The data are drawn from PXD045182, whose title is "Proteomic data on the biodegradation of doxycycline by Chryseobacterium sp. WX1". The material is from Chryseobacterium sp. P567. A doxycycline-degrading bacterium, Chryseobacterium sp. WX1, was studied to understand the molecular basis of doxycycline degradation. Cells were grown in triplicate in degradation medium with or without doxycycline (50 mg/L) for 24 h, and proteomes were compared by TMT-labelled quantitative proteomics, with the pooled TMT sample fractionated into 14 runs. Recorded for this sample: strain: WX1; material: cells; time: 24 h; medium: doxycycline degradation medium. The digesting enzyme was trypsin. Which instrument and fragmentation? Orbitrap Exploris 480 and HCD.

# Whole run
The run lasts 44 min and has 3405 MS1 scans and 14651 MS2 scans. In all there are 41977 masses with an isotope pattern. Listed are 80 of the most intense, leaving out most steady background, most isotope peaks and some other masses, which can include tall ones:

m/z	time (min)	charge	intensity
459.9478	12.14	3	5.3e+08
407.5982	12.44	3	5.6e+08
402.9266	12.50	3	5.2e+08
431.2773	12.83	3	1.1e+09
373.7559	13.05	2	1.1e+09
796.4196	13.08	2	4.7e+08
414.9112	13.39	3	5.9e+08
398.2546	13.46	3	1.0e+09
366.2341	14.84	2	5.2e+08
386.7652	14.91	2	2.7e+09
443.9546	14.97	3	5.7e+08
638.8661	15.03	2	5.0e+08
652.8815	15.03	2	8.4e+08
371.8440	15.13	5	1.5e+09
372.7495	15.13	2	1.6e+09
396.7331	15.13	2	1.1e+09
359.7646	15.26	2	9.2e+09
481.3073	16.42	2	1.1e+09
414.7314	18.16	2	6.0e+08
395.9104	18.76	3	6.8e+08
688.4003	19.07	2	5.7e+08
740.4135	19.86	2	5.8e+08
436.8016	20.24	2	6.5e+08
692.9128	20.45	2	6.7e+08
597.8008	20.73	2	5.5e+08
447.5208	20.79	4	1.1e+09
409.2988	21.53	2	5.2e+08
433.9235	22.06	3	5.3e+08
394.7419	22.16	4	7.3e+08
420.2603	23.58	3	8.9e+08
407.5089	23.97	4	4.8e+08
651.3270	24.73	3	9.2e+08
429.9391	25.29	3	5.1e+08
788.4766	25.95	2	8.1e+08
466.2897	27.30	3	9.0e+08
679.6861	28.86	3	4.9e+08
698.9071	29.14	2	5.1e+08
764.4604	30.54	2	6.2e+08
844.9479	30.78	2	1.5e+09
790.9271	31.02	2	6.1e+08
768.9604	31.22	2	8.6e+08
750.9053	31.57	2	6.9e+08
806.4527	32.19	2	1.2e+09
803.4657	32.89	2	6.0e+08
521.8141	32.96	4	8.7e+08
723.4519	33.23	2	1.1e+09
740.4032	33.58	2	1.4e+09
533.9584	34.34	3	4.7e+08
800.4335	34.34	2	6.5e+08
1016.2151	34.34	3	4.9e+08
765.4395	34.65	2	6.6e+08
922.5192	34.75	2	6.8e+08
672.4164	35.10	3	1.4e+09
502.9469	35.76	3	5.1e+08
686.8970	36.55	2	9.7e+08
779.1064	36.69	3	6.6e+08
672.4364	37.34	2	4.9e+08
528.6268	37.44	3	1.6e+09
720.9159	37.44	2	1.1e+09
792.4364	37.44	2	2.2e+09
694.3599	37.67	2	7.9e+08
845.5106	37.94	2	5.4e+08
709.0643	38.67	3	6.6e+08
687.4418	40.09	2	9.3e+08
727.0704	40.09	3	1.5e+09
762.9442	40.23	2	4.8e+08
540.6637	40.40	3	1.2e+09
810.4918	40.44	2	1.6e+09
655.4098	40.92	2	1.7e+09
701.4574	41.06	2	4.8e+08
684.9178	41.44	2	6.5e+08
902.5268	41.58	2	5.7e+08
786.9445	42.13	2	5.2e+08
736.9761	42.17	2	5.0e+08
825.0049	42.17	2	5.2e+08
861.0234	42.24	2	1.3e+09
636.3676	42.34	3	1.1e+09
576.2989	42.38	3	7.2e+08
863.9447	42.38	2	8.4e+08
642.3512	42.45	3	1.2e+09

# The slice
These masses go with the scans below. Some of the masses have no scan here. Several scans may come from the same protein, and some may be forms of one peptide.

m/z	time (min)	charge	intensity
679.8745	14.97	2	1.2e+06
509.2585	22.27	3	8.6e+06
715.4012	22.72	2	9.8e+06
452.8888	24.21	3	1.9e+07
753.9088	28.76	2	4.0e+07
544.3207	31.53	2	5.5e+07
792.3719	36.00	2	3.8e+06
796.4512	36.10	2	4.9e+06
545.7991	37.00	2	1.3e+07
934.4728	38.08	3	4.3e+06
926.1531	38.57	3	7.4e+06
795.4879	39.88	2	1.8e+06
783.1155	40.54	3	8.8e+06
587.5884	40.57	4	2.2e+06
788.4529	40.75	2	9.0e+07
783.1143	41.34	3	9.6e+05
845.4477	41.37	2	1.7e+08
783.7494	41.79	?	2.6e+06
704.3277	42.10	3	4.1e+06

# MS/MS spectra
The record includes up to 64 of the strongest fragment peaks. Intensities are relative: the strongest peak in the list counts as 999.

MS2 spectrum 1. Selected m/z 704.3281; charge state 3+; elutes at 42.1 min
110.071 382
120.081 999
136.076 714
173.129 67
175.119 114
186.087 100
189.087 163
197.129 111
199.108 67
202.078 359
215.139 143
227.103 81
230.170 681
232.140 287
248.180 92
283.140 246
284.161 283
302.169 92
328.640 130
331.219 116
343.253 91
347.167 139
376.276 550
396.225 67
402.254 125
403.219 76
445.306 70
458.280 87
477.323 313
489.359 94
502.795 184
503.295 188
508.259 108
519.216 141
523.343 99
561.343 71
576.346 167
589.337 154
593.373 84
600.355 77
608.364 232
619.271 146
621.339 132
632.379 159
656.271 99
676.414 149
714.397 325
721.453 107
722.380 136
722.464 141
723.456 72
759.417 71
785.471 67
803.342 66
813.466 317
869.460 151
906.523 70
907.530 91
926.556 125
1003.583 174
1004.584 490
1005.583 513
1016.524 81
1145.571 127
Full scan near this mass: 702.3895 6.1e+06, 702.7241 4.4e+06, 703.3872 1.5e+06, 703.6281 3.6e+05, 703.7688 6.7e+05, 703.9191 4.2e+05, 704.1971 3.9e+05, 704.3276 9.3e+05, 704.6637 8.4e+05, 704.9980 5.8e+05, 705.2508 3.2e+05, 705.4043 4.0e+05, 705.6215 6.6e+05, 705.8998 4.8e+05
Proposed peptides:
1) [TMT6plex]-DYITFFEYFHGDN[Deamidated]GR [99%]
Protein: Glucosidase (EU348_11910, A0A411DNE7, Chryseobacterium indologenes)
What each peak is: {"immonium H": 110.071, "immonium F": 120.081, "immonium Y": 136.076, "y1": 175.119, "tag ion": 230.170, "y2": 232.140, "y6++": 328.640, "y3": 347.167, "b2": 508.259, "y5": 519.216, "b3": 621.339, "y6": 656.271, "y7": 803.342, "b5": 869.460, "b6": 1016.524, "b7": 1145.571}

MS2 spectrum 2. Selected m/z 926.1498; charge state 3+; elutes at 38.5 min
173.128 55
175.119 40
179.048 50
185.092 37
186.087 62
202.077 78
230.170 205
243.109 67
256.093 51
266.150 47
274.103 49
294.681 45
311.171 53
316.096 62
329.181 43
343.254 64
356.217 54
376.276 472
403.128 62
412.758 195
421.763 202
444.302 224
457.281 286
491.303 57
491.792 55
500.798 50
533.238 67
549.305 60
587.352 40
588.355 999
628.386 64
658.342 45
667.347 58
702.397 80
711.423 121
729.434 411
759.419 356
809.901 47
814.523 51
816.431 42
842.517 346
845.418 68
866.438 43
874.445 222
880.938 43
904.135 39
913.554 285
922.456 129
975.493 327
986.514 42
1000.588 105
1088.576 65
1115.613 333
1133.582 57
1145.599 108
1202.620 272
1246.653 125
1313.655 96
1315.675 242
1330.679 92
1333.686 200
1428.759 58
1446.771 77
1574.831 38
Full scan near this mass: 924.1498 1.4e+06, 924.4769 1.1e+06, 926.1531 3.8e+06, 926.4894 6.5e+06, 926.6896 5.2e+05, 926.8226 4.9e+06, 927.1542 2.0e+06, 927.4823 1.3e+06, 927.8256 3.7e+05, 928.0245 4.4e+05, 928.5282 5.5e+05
Proposed peptides:
1) [TMT6plex]-LTPSTIASDMSIQGGLTDGNPDK[TMT6plex] [99%]
Protein: 3-ketoacyl-ACP reductase (EG352_20690, A0AAD0YZP6, Chryseobacterium indologenes)
What each peak is: {"internal PS": 185.092, "internal QG": 186.087, "tag ion": 230.170, "internal QGG": 243.109, "internal ASD-H2O": 256.093, "internal ASD": 274.103, "y3++": 294.681, "internal SIQ-H2O": 311.171, "internal SIQ": 329.181, "b1": 343.254, "y1": 376.276, "b2": 444.302, "y2": 491.303, "y3": 588.355, "b4": 628.386, "y4": 702.397, "b5-H2O": 711.423, "b5": 729.434, "y5": 759.419, "a6": 814.523, "b6": 842.517, "y6": 874.445, "b7": 913.554, "y7": 975.493, "b8": 1000.588, "y8": 1088.576, "b9": 1115.613, "y9": 1145.599, "y10": 1202.620, "b10": 1246.653, "y11-NH3": 1313.655, "b11-H2O": 1315.675, "y11": 1330.679, "b11": 1333.686, "b12-H2O": 1428.759, "b12": 1446.771, "b13": 1574.831}

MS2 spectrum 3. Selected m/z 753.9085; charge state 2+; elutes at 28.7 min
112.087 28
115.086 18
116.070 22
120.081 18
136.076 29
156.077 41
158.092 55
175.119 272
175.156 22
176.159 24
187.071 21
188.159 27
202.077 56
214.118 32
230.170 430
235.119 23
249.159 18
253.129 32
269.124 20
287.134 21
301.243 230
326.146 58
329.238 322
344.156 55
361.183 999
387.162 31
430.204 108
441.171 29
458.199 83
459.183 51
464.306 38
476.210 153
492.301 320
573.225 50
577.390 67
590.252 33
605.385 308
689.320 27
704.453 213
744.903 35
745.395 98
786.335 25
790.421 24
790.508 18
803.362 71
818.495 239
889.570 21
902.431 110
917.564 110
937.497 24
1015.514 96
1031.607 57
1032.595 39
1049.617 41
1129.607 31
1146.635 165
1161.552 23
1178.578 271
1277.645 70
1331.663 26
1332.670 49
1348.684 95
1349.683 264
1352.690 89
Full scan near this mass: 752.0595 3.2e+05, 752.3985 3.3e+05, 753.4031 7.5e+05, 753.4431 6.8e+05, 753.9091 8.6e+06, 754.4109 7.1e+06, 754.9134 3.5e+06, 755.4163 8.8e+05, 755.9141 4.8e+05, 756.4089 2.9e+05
Proposed peptides:
1) [TMT6plex]-VYIVNVNN[Deamidated]GER [99%]
Protein: Aspartate 1-decarboxylase (panD, A0A1Z3W426, Chryseobacterium indologenes)
What each peak is: {"immonium R-NH3": 112.087, "immonium Y": 136.076, "y1-NH3": 158.092, "y1": 175.119, "internal GE": 187.071, "internal VN": 214.118, "tag ion": 230.170, "y2-NH3": 287.134, "a1": 301.243, "b1": 329.238, "y3-NH3": 344.156, "y3": 361.183, "y4-H2O": 458.199, "y4-NH3": 459.183, "a2": 464.306, "y4": 476.210, "b2": 492.301, "y5-NH3": 573.225, "a3": 577.390, "y5": 590.252, "b3": 605.385, "y6": 689.320, "b4": 704.453, "parent-H2O++": 744.903, "parent-NH3++": 745.395, "y7-NH3": 786.335, "y7": 803.362, "b5": 818.495, "a6": 889.570, "y8": 902.431, "b6": 917.564, "y9": 1015.514, "b7": 1031.607, "b8-NH3": 1129.607, "b8": 1146.635, "y10-NH3": 1161.552, "y10": 1178.578}

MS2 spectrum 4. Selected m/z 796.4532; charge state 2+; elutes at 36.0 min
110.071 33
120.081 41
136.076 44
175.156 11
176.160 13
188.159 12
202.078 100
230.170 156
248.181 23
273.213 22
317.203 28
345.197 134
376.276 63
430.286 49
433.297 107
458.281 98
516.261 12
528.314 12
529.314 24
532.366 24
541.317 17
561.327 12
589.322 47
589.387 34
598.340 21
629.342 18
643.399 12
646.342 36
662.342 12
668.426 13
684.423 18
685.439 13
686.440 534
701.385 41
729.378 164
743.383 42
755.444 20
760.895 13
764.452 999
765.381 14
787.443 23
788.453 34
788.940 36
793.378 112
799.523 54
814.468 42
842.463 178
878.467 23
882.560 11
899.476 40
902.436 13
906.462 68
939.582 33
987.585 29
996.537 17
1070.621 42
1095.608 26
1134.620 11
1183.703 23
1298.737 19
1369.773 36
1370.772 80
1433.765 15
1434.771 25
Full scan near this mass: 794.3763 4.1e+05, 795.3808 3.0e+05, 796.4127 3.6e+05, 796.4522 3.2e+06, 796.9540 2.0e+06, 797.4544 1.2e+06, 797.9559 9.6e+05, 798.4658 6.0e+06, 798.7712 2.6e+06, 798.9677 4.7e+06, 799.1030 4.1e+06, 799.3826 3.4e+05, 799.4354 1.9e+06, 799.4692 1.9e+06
Proposed peptides:
1) [TMT6plex]-DLMGM[Oxidation]IPGVGK[TMT6plex] [80%]
2) [TMT6plex]-DLM[Oxidation]GMIPGVGK[TMT6plex] [20%]
Protein: Signal recognition particle protein (ffh, A0A411DI84, Chryseobacterium indologenes)
What each peak is (top candidate): {"tag ion": 230.170, "a1": 317.203, "b1": 345.197, "y1": 376.276, "a2": 430.286, "y2": 433.297, "b2": 458.281, "y3": 532.366, "a3": 561.327, "b3": 589.322, "y4": 589.387, "b4": 646.342, "y5": 686.440, "b5-CH4SO": 729.378, "parent-CH4SO++": 764.452, "a5": 765.381, "parent-H2O++": 787.443, "b5": 793.378, "y6": 799.523, "b6-CH4SO": 842.463, "a6": 878.467, "y7-CH4SO": 882.560, "b6": 906.462, "y8-CH4SO": 939.582, "b8-CH4SO": 996.537, "y9-CH4SO": 1070.621, "b9-CH4SO": 1095.608, "y9": 1134.620, "y10-CH4SO": 1183.703}

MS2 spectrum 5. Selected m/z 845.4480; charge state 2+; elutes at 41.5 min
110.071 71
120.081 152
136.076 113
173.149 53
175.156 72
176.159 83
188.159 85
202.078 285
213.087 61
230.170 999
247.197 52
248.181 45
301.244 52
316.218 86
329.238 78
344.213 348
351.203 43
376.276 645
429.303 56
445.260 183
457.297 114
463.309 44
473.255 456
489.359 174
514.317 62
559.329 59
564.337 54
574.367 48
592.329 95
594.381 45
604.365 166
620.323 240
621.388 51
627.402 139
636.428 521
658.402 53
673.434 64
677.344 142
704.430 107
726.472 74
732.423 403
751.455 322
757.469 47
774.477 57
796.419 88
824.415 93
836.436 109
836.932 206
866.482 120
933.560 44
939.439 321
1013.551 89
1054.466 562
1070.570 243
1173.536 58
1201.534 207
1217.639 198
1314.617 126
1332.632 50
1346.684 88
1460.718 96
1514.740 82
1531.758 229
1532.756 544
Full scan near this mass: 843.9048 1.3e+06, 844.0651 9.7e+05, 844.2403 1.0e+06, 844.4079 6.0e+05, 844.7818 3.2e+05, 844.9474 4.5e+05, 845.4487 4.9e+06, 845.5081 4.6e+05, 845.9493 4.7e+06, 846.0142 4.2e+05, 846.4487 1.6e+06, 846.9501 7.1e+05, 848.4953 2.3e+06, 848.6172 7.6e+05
Proposed peptides:
1) [TMT6plex]-NEFGFDDFLK[TMT6plex] [99%]
Protein: Signal recognition particle protein (ffh, A0A411DI84, Chryseobacterium indologenes)
What each peak is: {"immonium F": 120.081, "tag ion": 230.170, "a1": 316.218, "b1": 344.213, "y1": 376.276, "a2": 445.260, "b2": 473.255, "y2": 489.359, "a3": 592.329, "b3": 620.323, "y3": 636.428, "b4": 677.344, "y4": 751.455, "a5": 796.419, "b5": 824.415, "parent-H2O++": 836.436, "parent-NH3++": 836.932, "y5": 866.482, "b6": 939.439, "y6": 1013.551, "b7": 1054.466, "y7": 1070.570, "a8": 1173.536, "b8": 1201.534, "y8": 1217.639, "b9": 1314.617, "y9": 1346.684}

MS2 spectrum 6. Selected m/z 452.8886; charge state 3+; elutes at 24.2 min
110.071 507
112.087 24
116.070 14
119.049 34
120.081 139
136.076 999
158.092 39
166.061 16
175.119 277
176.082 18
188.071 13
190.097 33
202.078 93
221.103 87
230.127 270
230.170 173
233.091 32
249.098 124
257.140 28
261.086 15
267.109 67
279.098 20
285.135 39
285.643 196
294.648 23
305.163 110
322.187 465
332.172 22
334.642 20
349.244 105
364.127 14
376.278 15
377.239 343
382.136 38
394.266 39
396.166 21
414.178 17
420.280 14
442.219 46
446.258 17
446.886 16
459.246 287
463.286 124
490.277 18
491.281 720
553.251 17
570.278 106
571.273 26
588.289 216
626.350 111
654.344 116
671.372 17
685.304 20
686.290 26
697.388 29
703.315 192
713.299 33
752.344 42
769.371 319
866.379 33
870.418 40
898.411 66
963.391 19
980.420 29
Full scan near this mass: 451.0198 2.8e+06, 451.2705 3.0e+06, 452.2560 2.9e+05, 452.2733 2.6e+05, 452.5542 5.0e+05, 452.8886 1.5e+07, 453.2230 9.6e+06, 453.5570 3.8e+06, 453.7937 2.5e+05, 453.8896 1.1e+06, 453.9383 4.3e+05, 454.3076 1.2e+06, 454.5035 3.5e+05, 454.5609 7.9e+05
Proposed peptides:
1) [TMT6plex]-FNYDEHFR [99%]
Protein: Glucosidase (EU348_11910, A0A411DNE7, Chryseobacterium indologenes)
What each peak is: {"immonium H": 110.071, "immonium R-NH3": 112.087, "immonium F": 120.081, "immonium Y": 136.076, "y1-NH3": 158.092, "y1": 175.119, "y3++": 230.127, "tag ion": 230.170, "internal EH-H2O": 249.098, "internal HF-CO": 257.140, "internal EH": 267.109, "internal YD": 279.098, "internal HF": 285.135, "y4-H2O++": 285.643, "y4++": 294.648, "y2-NH3": 305.163, "y2": 322.187, "a1": 349.244, "internal DEH-H2O": 364.127, "b1": 377.239, "internal DEH": 382.136, "internal EHF-H2O": 396.166, "internal EHF": 414.178, "y3-NH3": 442.219, "parent-H2O+++": 446.886, "y3": 459.246, "a2": 463.286, "b2": 491.281, "y4-H2O": 570.278, "y4": 588.289, "a3": 626.350, "b3": 654.344, "y5-H2O": 685.304, "y5-NH3": 686.290, "y5": 703.315, "b4-NH3": 752.344, "b4": 769.371, "y6": 866.379, "a5": 870.418, "b5": 898.411, "y7-NH3": 963.391, "y7": 980.420}

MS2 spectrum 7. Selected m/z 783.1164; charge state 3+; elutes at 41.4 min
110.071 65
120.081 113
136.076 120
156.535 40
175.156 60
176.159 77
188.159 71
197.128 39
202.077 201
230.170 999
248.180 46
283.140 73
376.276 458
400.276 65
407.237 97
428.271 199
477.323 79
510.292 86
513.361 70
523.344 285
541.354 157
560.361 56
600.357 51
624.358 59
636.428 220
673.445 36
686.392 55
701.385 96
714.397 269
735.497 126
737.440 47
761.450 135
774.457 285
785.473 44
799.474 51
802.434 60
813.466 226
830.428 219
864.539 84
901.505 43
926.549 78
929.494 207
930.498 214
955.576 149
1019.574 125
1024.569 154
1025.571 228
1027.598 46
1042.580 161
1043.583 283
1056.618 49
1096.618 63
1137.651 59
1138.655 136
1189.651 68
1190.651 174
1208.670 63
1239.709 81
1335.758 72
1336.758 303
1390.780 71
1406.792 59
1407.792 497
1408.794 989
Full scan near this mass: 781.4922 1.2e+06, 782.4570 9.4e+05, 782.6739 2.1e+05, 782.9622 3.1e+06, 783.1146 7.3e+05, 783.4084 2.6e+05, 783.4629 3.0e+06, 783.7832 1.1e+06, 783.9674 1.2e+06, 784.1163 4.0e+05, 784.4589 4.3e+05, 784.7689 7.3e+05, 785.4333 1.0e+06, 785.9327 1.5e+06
Proposed peptides:
1) [TMT6plex]-ALGENVLTSLTPGQLM[Oxidation]TK[TMT6plex] [70%]
2) [TMT6plex]-ALGQDVLTSLTPGQLM[Oxidation]TK[TMT6plex] [30%]
Protein: Signal recognition particle protein (ffh, A0A411DI84, Chryseobacterium indologenes), if the peptide is right
What each peak is (top candidate): {"tag ion": 230.170, "internal PGQ": 283.140, "y1": 376.276, "y2": 477.323, "y7++": 510.292, "y3-CH4SO": 560.361, "b4": 600.357, "y3": 624.358, "y4-CH4SO": 673.445, "b5": 714.397, "y4": 737.440, "a6": 785.473, "b6": 813.466, "b7": 926.549, "y15-NH3++": 930.498, "y7-CH4SO": 955.576, "y7": 1019.574, "b8": 1027.598, "y8-CH4SO": 1056.618, "b9-H2O": 1096.618, "b12-H2O": 1407.792, "b12-NH3": 1408.794}

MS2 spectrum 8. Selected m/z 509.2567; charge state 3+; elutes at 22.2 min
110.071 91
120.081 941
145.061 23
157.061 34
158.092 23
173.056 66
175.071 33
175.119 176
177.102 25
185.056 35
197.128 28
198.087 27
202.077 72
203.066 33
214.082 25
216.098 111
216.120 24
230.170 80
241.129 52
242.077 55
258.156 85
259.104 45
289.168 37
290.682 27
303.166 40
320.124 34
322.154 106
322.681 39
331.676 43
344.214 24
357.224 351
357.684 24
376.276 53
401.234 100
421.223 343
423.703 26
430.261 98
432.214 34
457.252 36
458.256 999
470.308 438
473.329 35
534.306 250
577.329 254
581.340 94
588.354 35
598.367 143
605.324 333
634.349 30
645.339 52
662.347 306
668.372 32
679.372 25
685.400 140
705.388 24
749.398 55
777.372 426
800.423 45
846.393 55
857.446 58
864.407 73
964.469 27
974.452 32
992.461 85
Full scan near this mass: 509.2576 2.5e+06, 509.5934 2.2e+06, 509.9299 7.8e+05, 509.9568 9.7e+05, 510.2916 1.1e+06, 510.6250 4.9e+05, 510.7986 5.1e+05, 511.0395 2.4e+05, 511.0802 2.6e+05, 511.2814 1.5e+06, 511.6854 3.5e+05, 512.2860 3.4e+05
Proposed peptides: unassigned

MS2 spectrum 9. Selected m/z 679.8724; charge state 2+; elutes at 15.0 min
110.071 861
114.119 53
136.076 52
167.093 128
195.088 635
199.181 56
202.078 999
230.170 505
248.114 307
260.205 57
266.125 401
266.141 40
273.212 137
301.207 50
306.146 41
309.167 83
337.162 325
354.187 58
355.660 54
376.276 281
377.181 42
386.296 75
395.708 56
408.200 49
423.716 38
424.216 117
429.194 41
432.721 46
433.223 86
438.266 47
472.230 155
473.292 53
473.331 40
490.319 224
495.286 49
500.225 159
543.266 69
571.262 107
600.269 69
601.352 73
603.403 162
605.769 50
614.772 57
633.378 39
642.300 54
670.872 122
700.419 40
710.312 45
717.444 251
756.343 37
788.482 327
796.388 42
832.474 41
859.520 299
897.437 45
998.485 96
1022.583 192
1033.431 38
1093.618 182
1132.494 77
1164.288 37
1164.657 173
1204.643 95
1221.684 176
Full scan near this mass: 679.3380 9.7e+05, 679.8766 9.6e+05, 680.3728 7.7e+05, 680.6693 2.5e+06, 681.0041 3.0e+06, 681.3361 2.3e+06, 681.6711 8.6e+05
Proposed peptides:
1) HGAAYAANLNK[TMT6plex] [99%]
Protein: Superoxide dismutase (EG352_16895, A0A1Z3W7F0, Chryseobacterium indologenes)
What each peak is: {"immonium H": 110.071, "immonium Y": 136.076, "a2": 167.093, "b2": 195.088, "tag ion": 230.170, "b3-H2O": 248.114, "b3": 266.125, "internal AAY": 306.146, "a4": 309.167, "b4": 337.162, "y1": 376.276, "internal AAYA": 377.181, "a5": 472.230, "y2-NH3": 473.292, "y2": 490.319, "b5": 500.225, "a6": 543.266, "b6": 571.262, "y3": 603.403, "b7": 642.300, "parent-H2O++": 670.872, "y4-NH3": 700.419, "y4": 717.444, "b8": 756.343, "y5": 788.482, "y6": 859.520, "y7": 1022.583, "y8": 1093.618, "y9": 1164.657, "y10-NH3": 1204.643, "y10": 1221.684}

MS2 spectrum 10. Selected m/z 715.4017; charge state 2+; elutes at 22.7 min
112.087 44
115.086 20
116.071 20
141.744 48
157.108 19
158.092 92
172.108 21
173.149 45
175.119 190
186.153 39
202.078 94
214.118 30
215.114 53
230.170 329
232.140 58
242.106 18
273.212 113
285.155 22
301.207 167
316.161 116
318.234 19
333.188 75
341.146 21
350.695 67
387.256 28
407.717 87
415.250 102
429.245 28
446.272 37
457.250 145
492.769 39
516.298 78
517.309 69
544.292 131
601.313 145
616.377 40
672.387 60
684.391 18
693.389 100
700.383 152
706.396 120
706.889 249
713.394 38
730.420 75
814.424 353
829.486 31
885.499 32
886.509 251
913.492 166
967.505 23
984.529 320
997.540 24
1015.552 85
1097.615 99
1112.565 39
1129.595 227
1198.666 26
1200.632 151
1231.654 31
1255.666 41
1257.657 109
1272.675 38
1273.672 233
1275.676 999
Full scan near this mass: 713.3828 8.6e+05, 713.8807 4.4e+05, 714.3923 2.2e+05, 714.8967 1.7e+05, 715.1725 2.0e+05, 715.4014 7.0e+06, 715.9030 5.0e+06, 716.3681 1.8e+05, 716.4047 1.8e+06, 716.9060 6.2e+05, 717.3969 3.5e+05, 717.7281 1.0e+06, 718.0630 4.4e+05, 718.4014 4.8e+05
Proposed peptides:
1) [TMT6plex]-ANEGVNVAITGR [99%]
Protein: 3-ketoacyl-ACP reductase (EG352_20690, A0AAD0YZP6, Chryseobacterium indologenes)
What each peak is: {"immonium R-NH3": 112.087, "y1-H2O": 157.108, "y1-NH3": 158.092, "y1": 175.119, "internal VN": 214.118, "y2-NH3": 215.114, "tag ion": 230.170, "y2": 232.140, "a1": 273.212, "internal NVA": 285.155, "b1": 301.207, "y3-NH3": 316.161, "y3": 333.188, "a2": 387.256, "b2": 415.250, "y4-NH3": 429.245, "y4": 446.272, "a3": 516.298, "y5": 517.309, "b3": 544.292, "b4": 601.313, "y6": 616.377, "a5": 672.387, "b5": 700.383, "parent-H2O++": 706.396, "parent-NH3++": 706.889, "y7-NH3": 713.394, "y7": 730.420, "b6": 814.424, "y8": 829.486, "a7": 885.499, "y9": 886.509, "b7": 913.492, "b8-NH3": 967.505, "b8": 984.529, "y10-H2O": 997.540, "y10": 1015.552, "b9": 1097.615, "y11-NH3": 1112.565, "y11": 1129.595, "b10": 1198.666}

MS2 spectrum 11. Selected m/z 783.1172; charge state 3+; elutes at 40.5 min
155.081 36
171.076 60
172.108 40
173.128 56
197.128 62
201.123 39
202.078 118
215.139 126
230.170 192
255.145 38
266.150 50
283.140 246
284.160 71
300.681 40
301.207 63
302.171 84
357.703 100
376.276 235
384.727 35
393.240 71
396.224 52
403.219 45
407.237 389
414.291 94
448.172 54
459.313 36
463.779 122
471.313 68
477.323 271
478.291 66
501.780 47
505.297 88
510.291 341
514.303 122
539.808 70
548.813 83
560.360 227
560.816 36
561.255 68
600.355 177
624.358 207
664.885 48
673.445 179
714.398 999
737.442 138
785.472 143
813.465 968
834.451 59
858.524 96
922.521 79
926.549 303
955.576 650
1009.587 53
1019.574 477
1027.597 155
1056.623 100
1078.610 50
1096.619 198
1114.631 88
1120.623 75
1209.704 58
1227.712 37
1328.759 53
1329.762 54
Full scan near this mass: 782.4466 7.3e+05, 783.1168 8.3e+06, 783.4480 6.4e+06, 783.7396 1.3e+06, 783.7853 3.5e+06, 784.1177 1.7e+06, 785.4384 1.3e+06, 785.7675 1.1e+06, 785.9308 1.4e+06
Proposed peptides:
1) [TMT6plex]-ALGENVLTSLTPGQLM[Oxidation]TK[TMT6plex] [99%]
Protein: Signal recognition particle protein (ffh, A0A411DI84, Chryseobacterium indologenes)
What each peak is: {"internal PG": 155.081, "internal SL-CO": 173.128, "internal LT-H2O": 197.128, "internal SL": 201.123, "internal LT": 215.139, "tag ion": 230.170, "internal PGQ": 283.140, "internal LTS-H2O": 284.160, "b1": 301.207, "internal LTS": 302.171, "y1": 376.276, "internal PGQL": 396.224, "internal TSLT": 403.219, "b2": 414.291, "y2-H2O": 459.313, "b3": 471.313, "y2": 477.323, "y7-CH4SO++": 478.291, "y7-NH3++": 501.780, "y7++": 510.291, "y3-CH4SO": 560.360, "y8++": 560.816, "b4": 600.355, "y3": 624.358, "y4-CH4SO": 673.445, "b5": 714.398, "y4": 737.442, "a6": 785.472, "b6": 813.465, "y6-CH4SO": 858.524, "y6": 922.521, "b7": 926.549, "y7-CH4SO": 955.576, "b8-H2O": 1009.587, "y7": 1019.574, "b8": 1027.597, "y8-CH4SO": 1056.623, "b9-H2O": 1096.619, "b9": 1114.631, "y8": 1120.623, "b10-H2O": 1209.704, "b10": 1227.712, "b11": 1328.759, "b11 isotope": 1329.762}

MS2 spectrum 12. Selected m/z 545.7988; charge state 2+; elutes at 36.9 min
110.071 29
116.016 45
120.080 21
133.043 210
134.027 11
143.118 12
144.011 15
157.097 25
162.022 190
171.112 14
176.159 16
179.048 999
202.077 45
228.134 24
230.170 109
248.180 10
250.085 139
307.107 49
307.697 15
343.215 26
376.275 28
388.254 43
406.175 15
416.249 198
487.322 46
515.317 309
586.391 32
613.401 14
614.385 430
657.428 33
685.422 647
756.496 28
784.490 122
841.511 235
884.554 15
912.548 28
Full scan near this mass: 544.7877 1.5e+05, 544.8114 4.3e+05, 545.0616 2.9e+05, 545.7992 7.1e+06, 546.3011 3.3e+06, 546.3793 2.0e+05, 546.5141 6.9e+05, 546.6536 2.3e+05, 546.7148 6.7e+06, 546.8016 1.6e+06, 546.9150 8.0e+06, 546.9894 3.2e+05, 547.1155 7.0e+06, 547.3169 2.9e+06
Proposed peptides:
1) [TMT6plex]-WVVAVGAC[Carbamidomethyl] [99%]
Protein: NADH-quinone oxidoreductase subunit B (nuoB, A0A0N0ZV60, Chryseobacterium indologenes)
What each peak is: {"immonium C(cam)": 133.043, "internal VA-CO": 143.118, "internal VG": 157.097, "internal VA": 171.112, "y1": 179.048, "internal AVG": 228.134, "tag ion": 230.170, "y2": 250.085, "y3": 307.107, "a1": 388.254, "y4": 406.175, "b1": 416.249, "a2": 487.322, "b2": 515.317, "a3": 586.391, "b3": 614.385, "a4": 657.428, "b4": 685.422, "a5": 756.496, "b5": 784.490, "b6": 841.511, "a7": 884.554, "b7": 912.548}

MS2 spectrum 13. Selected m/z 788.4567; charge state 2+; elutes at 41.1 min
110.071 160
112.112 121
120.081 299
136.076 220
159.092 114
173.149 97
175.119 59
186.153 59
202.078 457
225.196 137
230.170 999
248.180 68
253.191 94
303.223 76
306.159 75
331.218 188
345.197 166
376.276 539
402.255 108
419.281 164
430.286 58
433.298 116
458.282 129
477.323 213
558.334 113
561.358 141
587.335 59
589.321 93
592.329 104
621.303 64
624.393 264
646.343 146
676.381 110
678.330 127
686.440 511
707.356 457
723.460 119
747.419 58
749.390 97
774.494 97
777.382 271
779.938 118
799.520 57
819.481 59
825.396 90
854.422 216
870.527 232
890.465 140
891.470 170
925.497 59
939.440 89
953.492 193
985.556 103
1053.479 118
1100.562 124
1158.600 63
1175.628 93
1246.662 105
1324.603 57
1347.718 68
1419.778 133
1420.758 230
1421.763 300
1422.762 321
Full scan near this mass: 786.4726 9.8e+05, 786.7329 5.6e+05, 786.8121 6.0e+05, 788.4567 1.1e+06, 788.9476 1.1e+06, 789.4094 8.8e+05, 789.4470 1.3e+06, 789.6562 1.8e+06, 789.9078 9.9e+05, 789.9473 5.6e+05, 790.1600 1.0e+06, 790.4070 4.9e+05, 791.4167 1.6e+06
Proposed peptides:
1) [TMT6plex]-DLMGMIPGVGK[TMT6plex] [99%]
Protein: Signal recognition particle protein (ffh, A0A411DI84, Chryseobacterium indologenes)
What each peak is: {"tag ion": 230.170, "b1": 345.197, "y1": 376.276, "a2": 430.286, "y2": 433.298, "b2": 458.282, "b3": 589.321, "b4": 646.343, "y5": 686.440, "a5": 749.390, "b5": 777.382, "parent-NH3++": 779.938, "y6": 799.520, "b6": 890.465}

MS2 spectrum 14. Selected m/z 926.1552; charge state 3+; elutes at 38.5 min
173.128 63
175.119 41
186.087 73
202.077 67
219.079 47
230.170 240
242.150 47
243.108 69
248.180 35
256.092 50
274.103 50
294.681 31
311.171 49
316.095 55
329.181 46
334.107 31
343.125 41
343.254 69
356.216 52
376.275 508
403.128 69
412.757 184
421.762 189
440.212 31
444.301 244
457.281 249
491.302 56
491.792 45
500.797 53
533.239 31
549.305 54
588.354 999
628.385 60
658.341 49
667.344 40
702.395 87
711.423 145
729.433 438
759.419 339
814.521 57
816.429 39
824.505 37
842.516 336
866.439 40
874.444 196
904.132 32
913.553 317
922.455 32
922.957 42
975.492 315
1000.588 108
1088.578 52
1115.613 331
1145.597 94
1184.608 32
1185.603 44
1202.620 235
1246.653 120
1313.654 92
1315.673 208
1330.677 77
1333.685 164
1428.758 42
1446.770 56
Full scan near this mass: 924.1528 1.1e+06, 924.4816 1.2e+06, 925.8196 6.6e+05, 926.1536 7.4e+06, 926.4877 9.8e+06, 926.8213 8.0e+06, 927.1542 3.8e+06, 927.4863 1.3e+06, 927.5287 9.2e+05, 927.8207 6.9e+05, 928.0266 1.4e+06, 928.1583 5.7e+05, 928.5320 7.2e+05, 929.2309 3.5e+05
The same precursor as scan 2 and at about the same time. Shared peaks include that scan's y4, y5, y6, y7, y8, y9, y10 and y11.
Proposed peptides:
1) [TMT6plex]-LTPSTIASDMSIQGGLTDGNPDK[TMT6plex] [99%]
Protein: 3-ketoacyl-ACP reductase (EG352_20690, A0AAD0YZP6, Chryseobacterium indologenes)
What each peak is: {"internal QG": 186.087, "internal MS": 219.079, "tag ion": 230.170, "internal IQ": 242.150, "internal QGG": 243.108, "internal ASD-H2O": 256.092, "internal ASD": 274.103, "y3++": 294.681, "internal SIQ-H2O": 311.171, "internal SDM-H2O": 316.095, "internal SIQ": 329.181, "internal SDM": 334.107, "b1": 343.254, "y1": 376.275, "b2": 444.301, "y2": 491.302, "y3": 588.354, "b4": 628.385, "y4": 702.395, "b5-H2O": 711.423, "b5": 729.433, "y5": 759.419, "a6": 814.521, "b6-H2O": 824.505, "b6": 842.516, "y6": 874.444, "b7": 913.553, "y7": 975.492, "b8": 1000.588, "y8": 1088.578, "b9": 1115.613, "y9": 1145.597, "y10-H2O": 1184.608, "y10-NH3": 1185.603, "y10": 1202.620, "b10": 1246.653, "y11-NH3": 1313.654, "b11-H2O": 1315.673, "y11": 1330.677, "b11": 1333.685, "b12-H2O": 1428.758, "b12": 1446.770}

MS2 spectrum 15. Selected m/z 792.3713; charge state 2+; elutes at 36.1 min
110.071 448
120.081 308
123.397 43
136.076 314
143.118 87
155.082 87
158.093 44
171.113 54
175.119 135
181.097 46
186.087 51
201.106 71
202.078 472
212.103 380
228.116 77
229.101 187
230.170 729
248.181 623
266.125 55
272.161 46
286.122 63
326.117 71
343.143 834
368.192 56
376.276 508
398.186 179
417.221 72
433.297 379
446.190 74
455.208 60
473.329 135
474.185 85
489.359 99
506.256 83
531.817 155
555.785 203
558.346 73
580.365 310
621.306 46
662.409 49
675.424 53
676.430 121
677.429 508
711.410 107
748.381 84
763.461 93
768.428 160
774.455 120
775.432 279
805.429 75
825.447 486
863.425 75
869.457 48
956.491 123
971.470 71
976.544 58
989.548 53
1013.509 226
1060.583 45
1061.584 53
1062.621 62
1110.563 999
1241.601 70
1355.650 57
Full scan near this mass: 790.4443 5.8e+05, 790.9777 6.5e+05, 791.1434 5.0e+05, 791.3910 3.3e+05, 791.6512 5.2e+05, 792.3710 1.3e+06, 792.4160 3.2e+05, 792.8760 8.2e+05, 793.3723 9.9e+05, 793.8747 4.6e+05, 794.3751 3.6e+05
Proposed peptides:
1) MPNMPGMGGMFGK[TMT6plex] [99%]
Protein: Signal recognition particle protein (ffh, A0A411DI84, Chryseobacterium indologenes)
What each peak is: {"immonium F": 120.081, "internal PG": 155.082, "a2": 201.106, "internal PN": 212.103, "b2": 229.101, "tag ion": 230.170, "internal MPG": 286.122, "b3-NH3": 326.117, "b3": 343.143, "y1": 376.276, "y2": 433.297, "a4": 446.190, "b4": 474.185, "y9++": 555.785, "y3": 580.365, "y10++": 621.306, "y4": 711.410, "y5": 768.428, "y6": 825.447, "y7": 956.491, "y8": 1013.509, "y9": 1110.563, "y10": 1241.601, "y11": 1355.650}

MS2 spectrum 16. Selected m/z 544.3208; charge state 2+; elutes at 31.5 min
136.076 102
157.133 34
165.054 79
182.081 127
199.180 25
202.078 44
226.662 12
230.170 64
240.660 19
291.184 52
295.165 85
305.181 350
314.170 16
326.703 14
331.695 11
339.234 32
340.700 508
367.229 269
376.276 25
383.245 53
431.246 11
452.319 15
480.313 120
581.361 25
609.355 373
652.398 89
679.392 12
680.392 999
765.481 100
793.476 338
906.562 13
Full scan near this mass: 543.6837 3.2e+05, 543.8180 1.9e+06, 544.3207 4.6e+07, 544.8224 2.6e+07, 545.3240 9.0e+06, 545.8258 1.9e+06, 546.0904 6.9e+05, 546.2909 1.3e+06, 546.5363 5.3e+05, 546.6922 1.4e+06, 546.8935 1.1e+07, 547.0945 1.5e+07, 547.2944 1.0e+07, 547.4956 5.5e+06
Proposed peptides:
1) [TMT6plex]-HIEAIIY [99%]
Protein: Signal recognition particle protein (ffh, A0A411DI84, Chryseobacterium indologenes)
What each peak is: {"immonium Y": 136.076, "y1": 182.081, "tag ion": 230.170, "y2": 295.165, "internal IEA": 314.170, "b4-H2O++": 331.695, "a1": 339.234, "b4++": 340.700, "b1": 367.229, "a2": 452.319, "b2": 480.313, "a3": 581.361, "b3": 609.355, "a4": 652.398, "b4": 680.392, "a5": 765.481, "b5": 793.476, "b6": 906.562}

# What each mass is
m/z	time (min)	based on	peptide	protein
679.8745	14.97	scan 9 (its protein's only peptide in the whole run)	HGAAYAANLNK[TMT6plex]	Superoxide dismutase (A0A1Z3W7F0) (rests on one peptide)
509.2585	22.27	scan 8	not assigned	-
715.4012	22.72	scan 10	[TMT6plex]-ANEGVNVAITGR	3-ketoacyl-ACP reductase (A0AAD0YZP6)
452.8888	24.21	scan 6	[TMT6plex]-FNYDEHFR	Glucosidase (A0A411DNE7)
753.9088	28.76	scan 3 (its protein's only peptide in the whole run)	[TMT6plex]-VYIVNVNN[Deamidated]GER	panD (rests on one peptide)
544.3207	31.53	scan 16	[TMT6plex]-HIEAIIY	ffh
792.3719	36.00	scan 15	MPNMPGMGGMFGK[TMT6plex]	ffh
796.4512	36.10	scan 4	[TMT6plex]-DLMGM[Oxidation]IPGVGK[TMT6plex] (site uncertain)	ffh
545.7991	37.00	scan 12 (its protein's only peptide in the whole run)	[TMT6plex]-WVVAVGAC[Carbamidomethyl]	nuoB (rests on one peptide)
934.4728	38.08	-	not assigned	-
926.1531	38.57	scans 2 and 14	[TMT6plex]-LTPSTIASDMSIQGGLTDGNPDK[TMT6plex]	3-ketoacyl-ACP reductase (A0AAD0YZP6)
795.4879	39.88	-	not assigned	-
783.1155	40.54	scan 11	[TMT6plex]-ALGENVLTSLTPGQLM[Oxidation]TK[TMT6plex]	ffh
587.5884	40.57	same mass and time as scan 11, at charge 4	[TMT6plex]-ALGENVLTSLTPGQLM[Oxidation]TK[TMT6plex]	ffh
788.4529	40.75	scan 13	[TMT6plex]-DLMGMIPGVGK[TMT6plex]	ffh
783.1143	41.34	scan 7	[TMT6plex]-ALGENVLTSLTPGQLM[Oxidation]TK[TMT6plex] (uncertain)	ffh, if the peptide is right
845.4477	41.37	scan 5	[TMT6plex]-NEFGFDDFLK[TMT6plex]	ffh
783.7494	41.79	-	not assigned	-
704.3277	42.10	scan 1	[TMT6plex]-DYITFFEYFHGDN[Deamidated]GR	Glucosidase (A0A411DNE7)

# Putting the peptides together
- Scans 1 and 6: 2 peptides of Glucosidase (EU348_11910, A0A411DNE7, Chryseobacterium indologenes). These scans cover residues 825-847 of its 871 residues.
- Scans 2, 10 and 14: 2 peptides of 3-ketoacyl-ACP reductase (EG352_20690, A0AAD0YZP6, Chryseobacterium indologenes). These scans cover residues 26-37 and 182-204 of its 237 residues.
- Scans 4, 5, 11, 13, 15 and 16: 5 peptides of Signal recognition particle protein (ffh, A0A411DI84, Chryseobacterium indologenes). These scans cover residues 59-76, 325-334, 347-357, 371-377 and 441-453 of its 453 residues. Scan 7 may belong here too.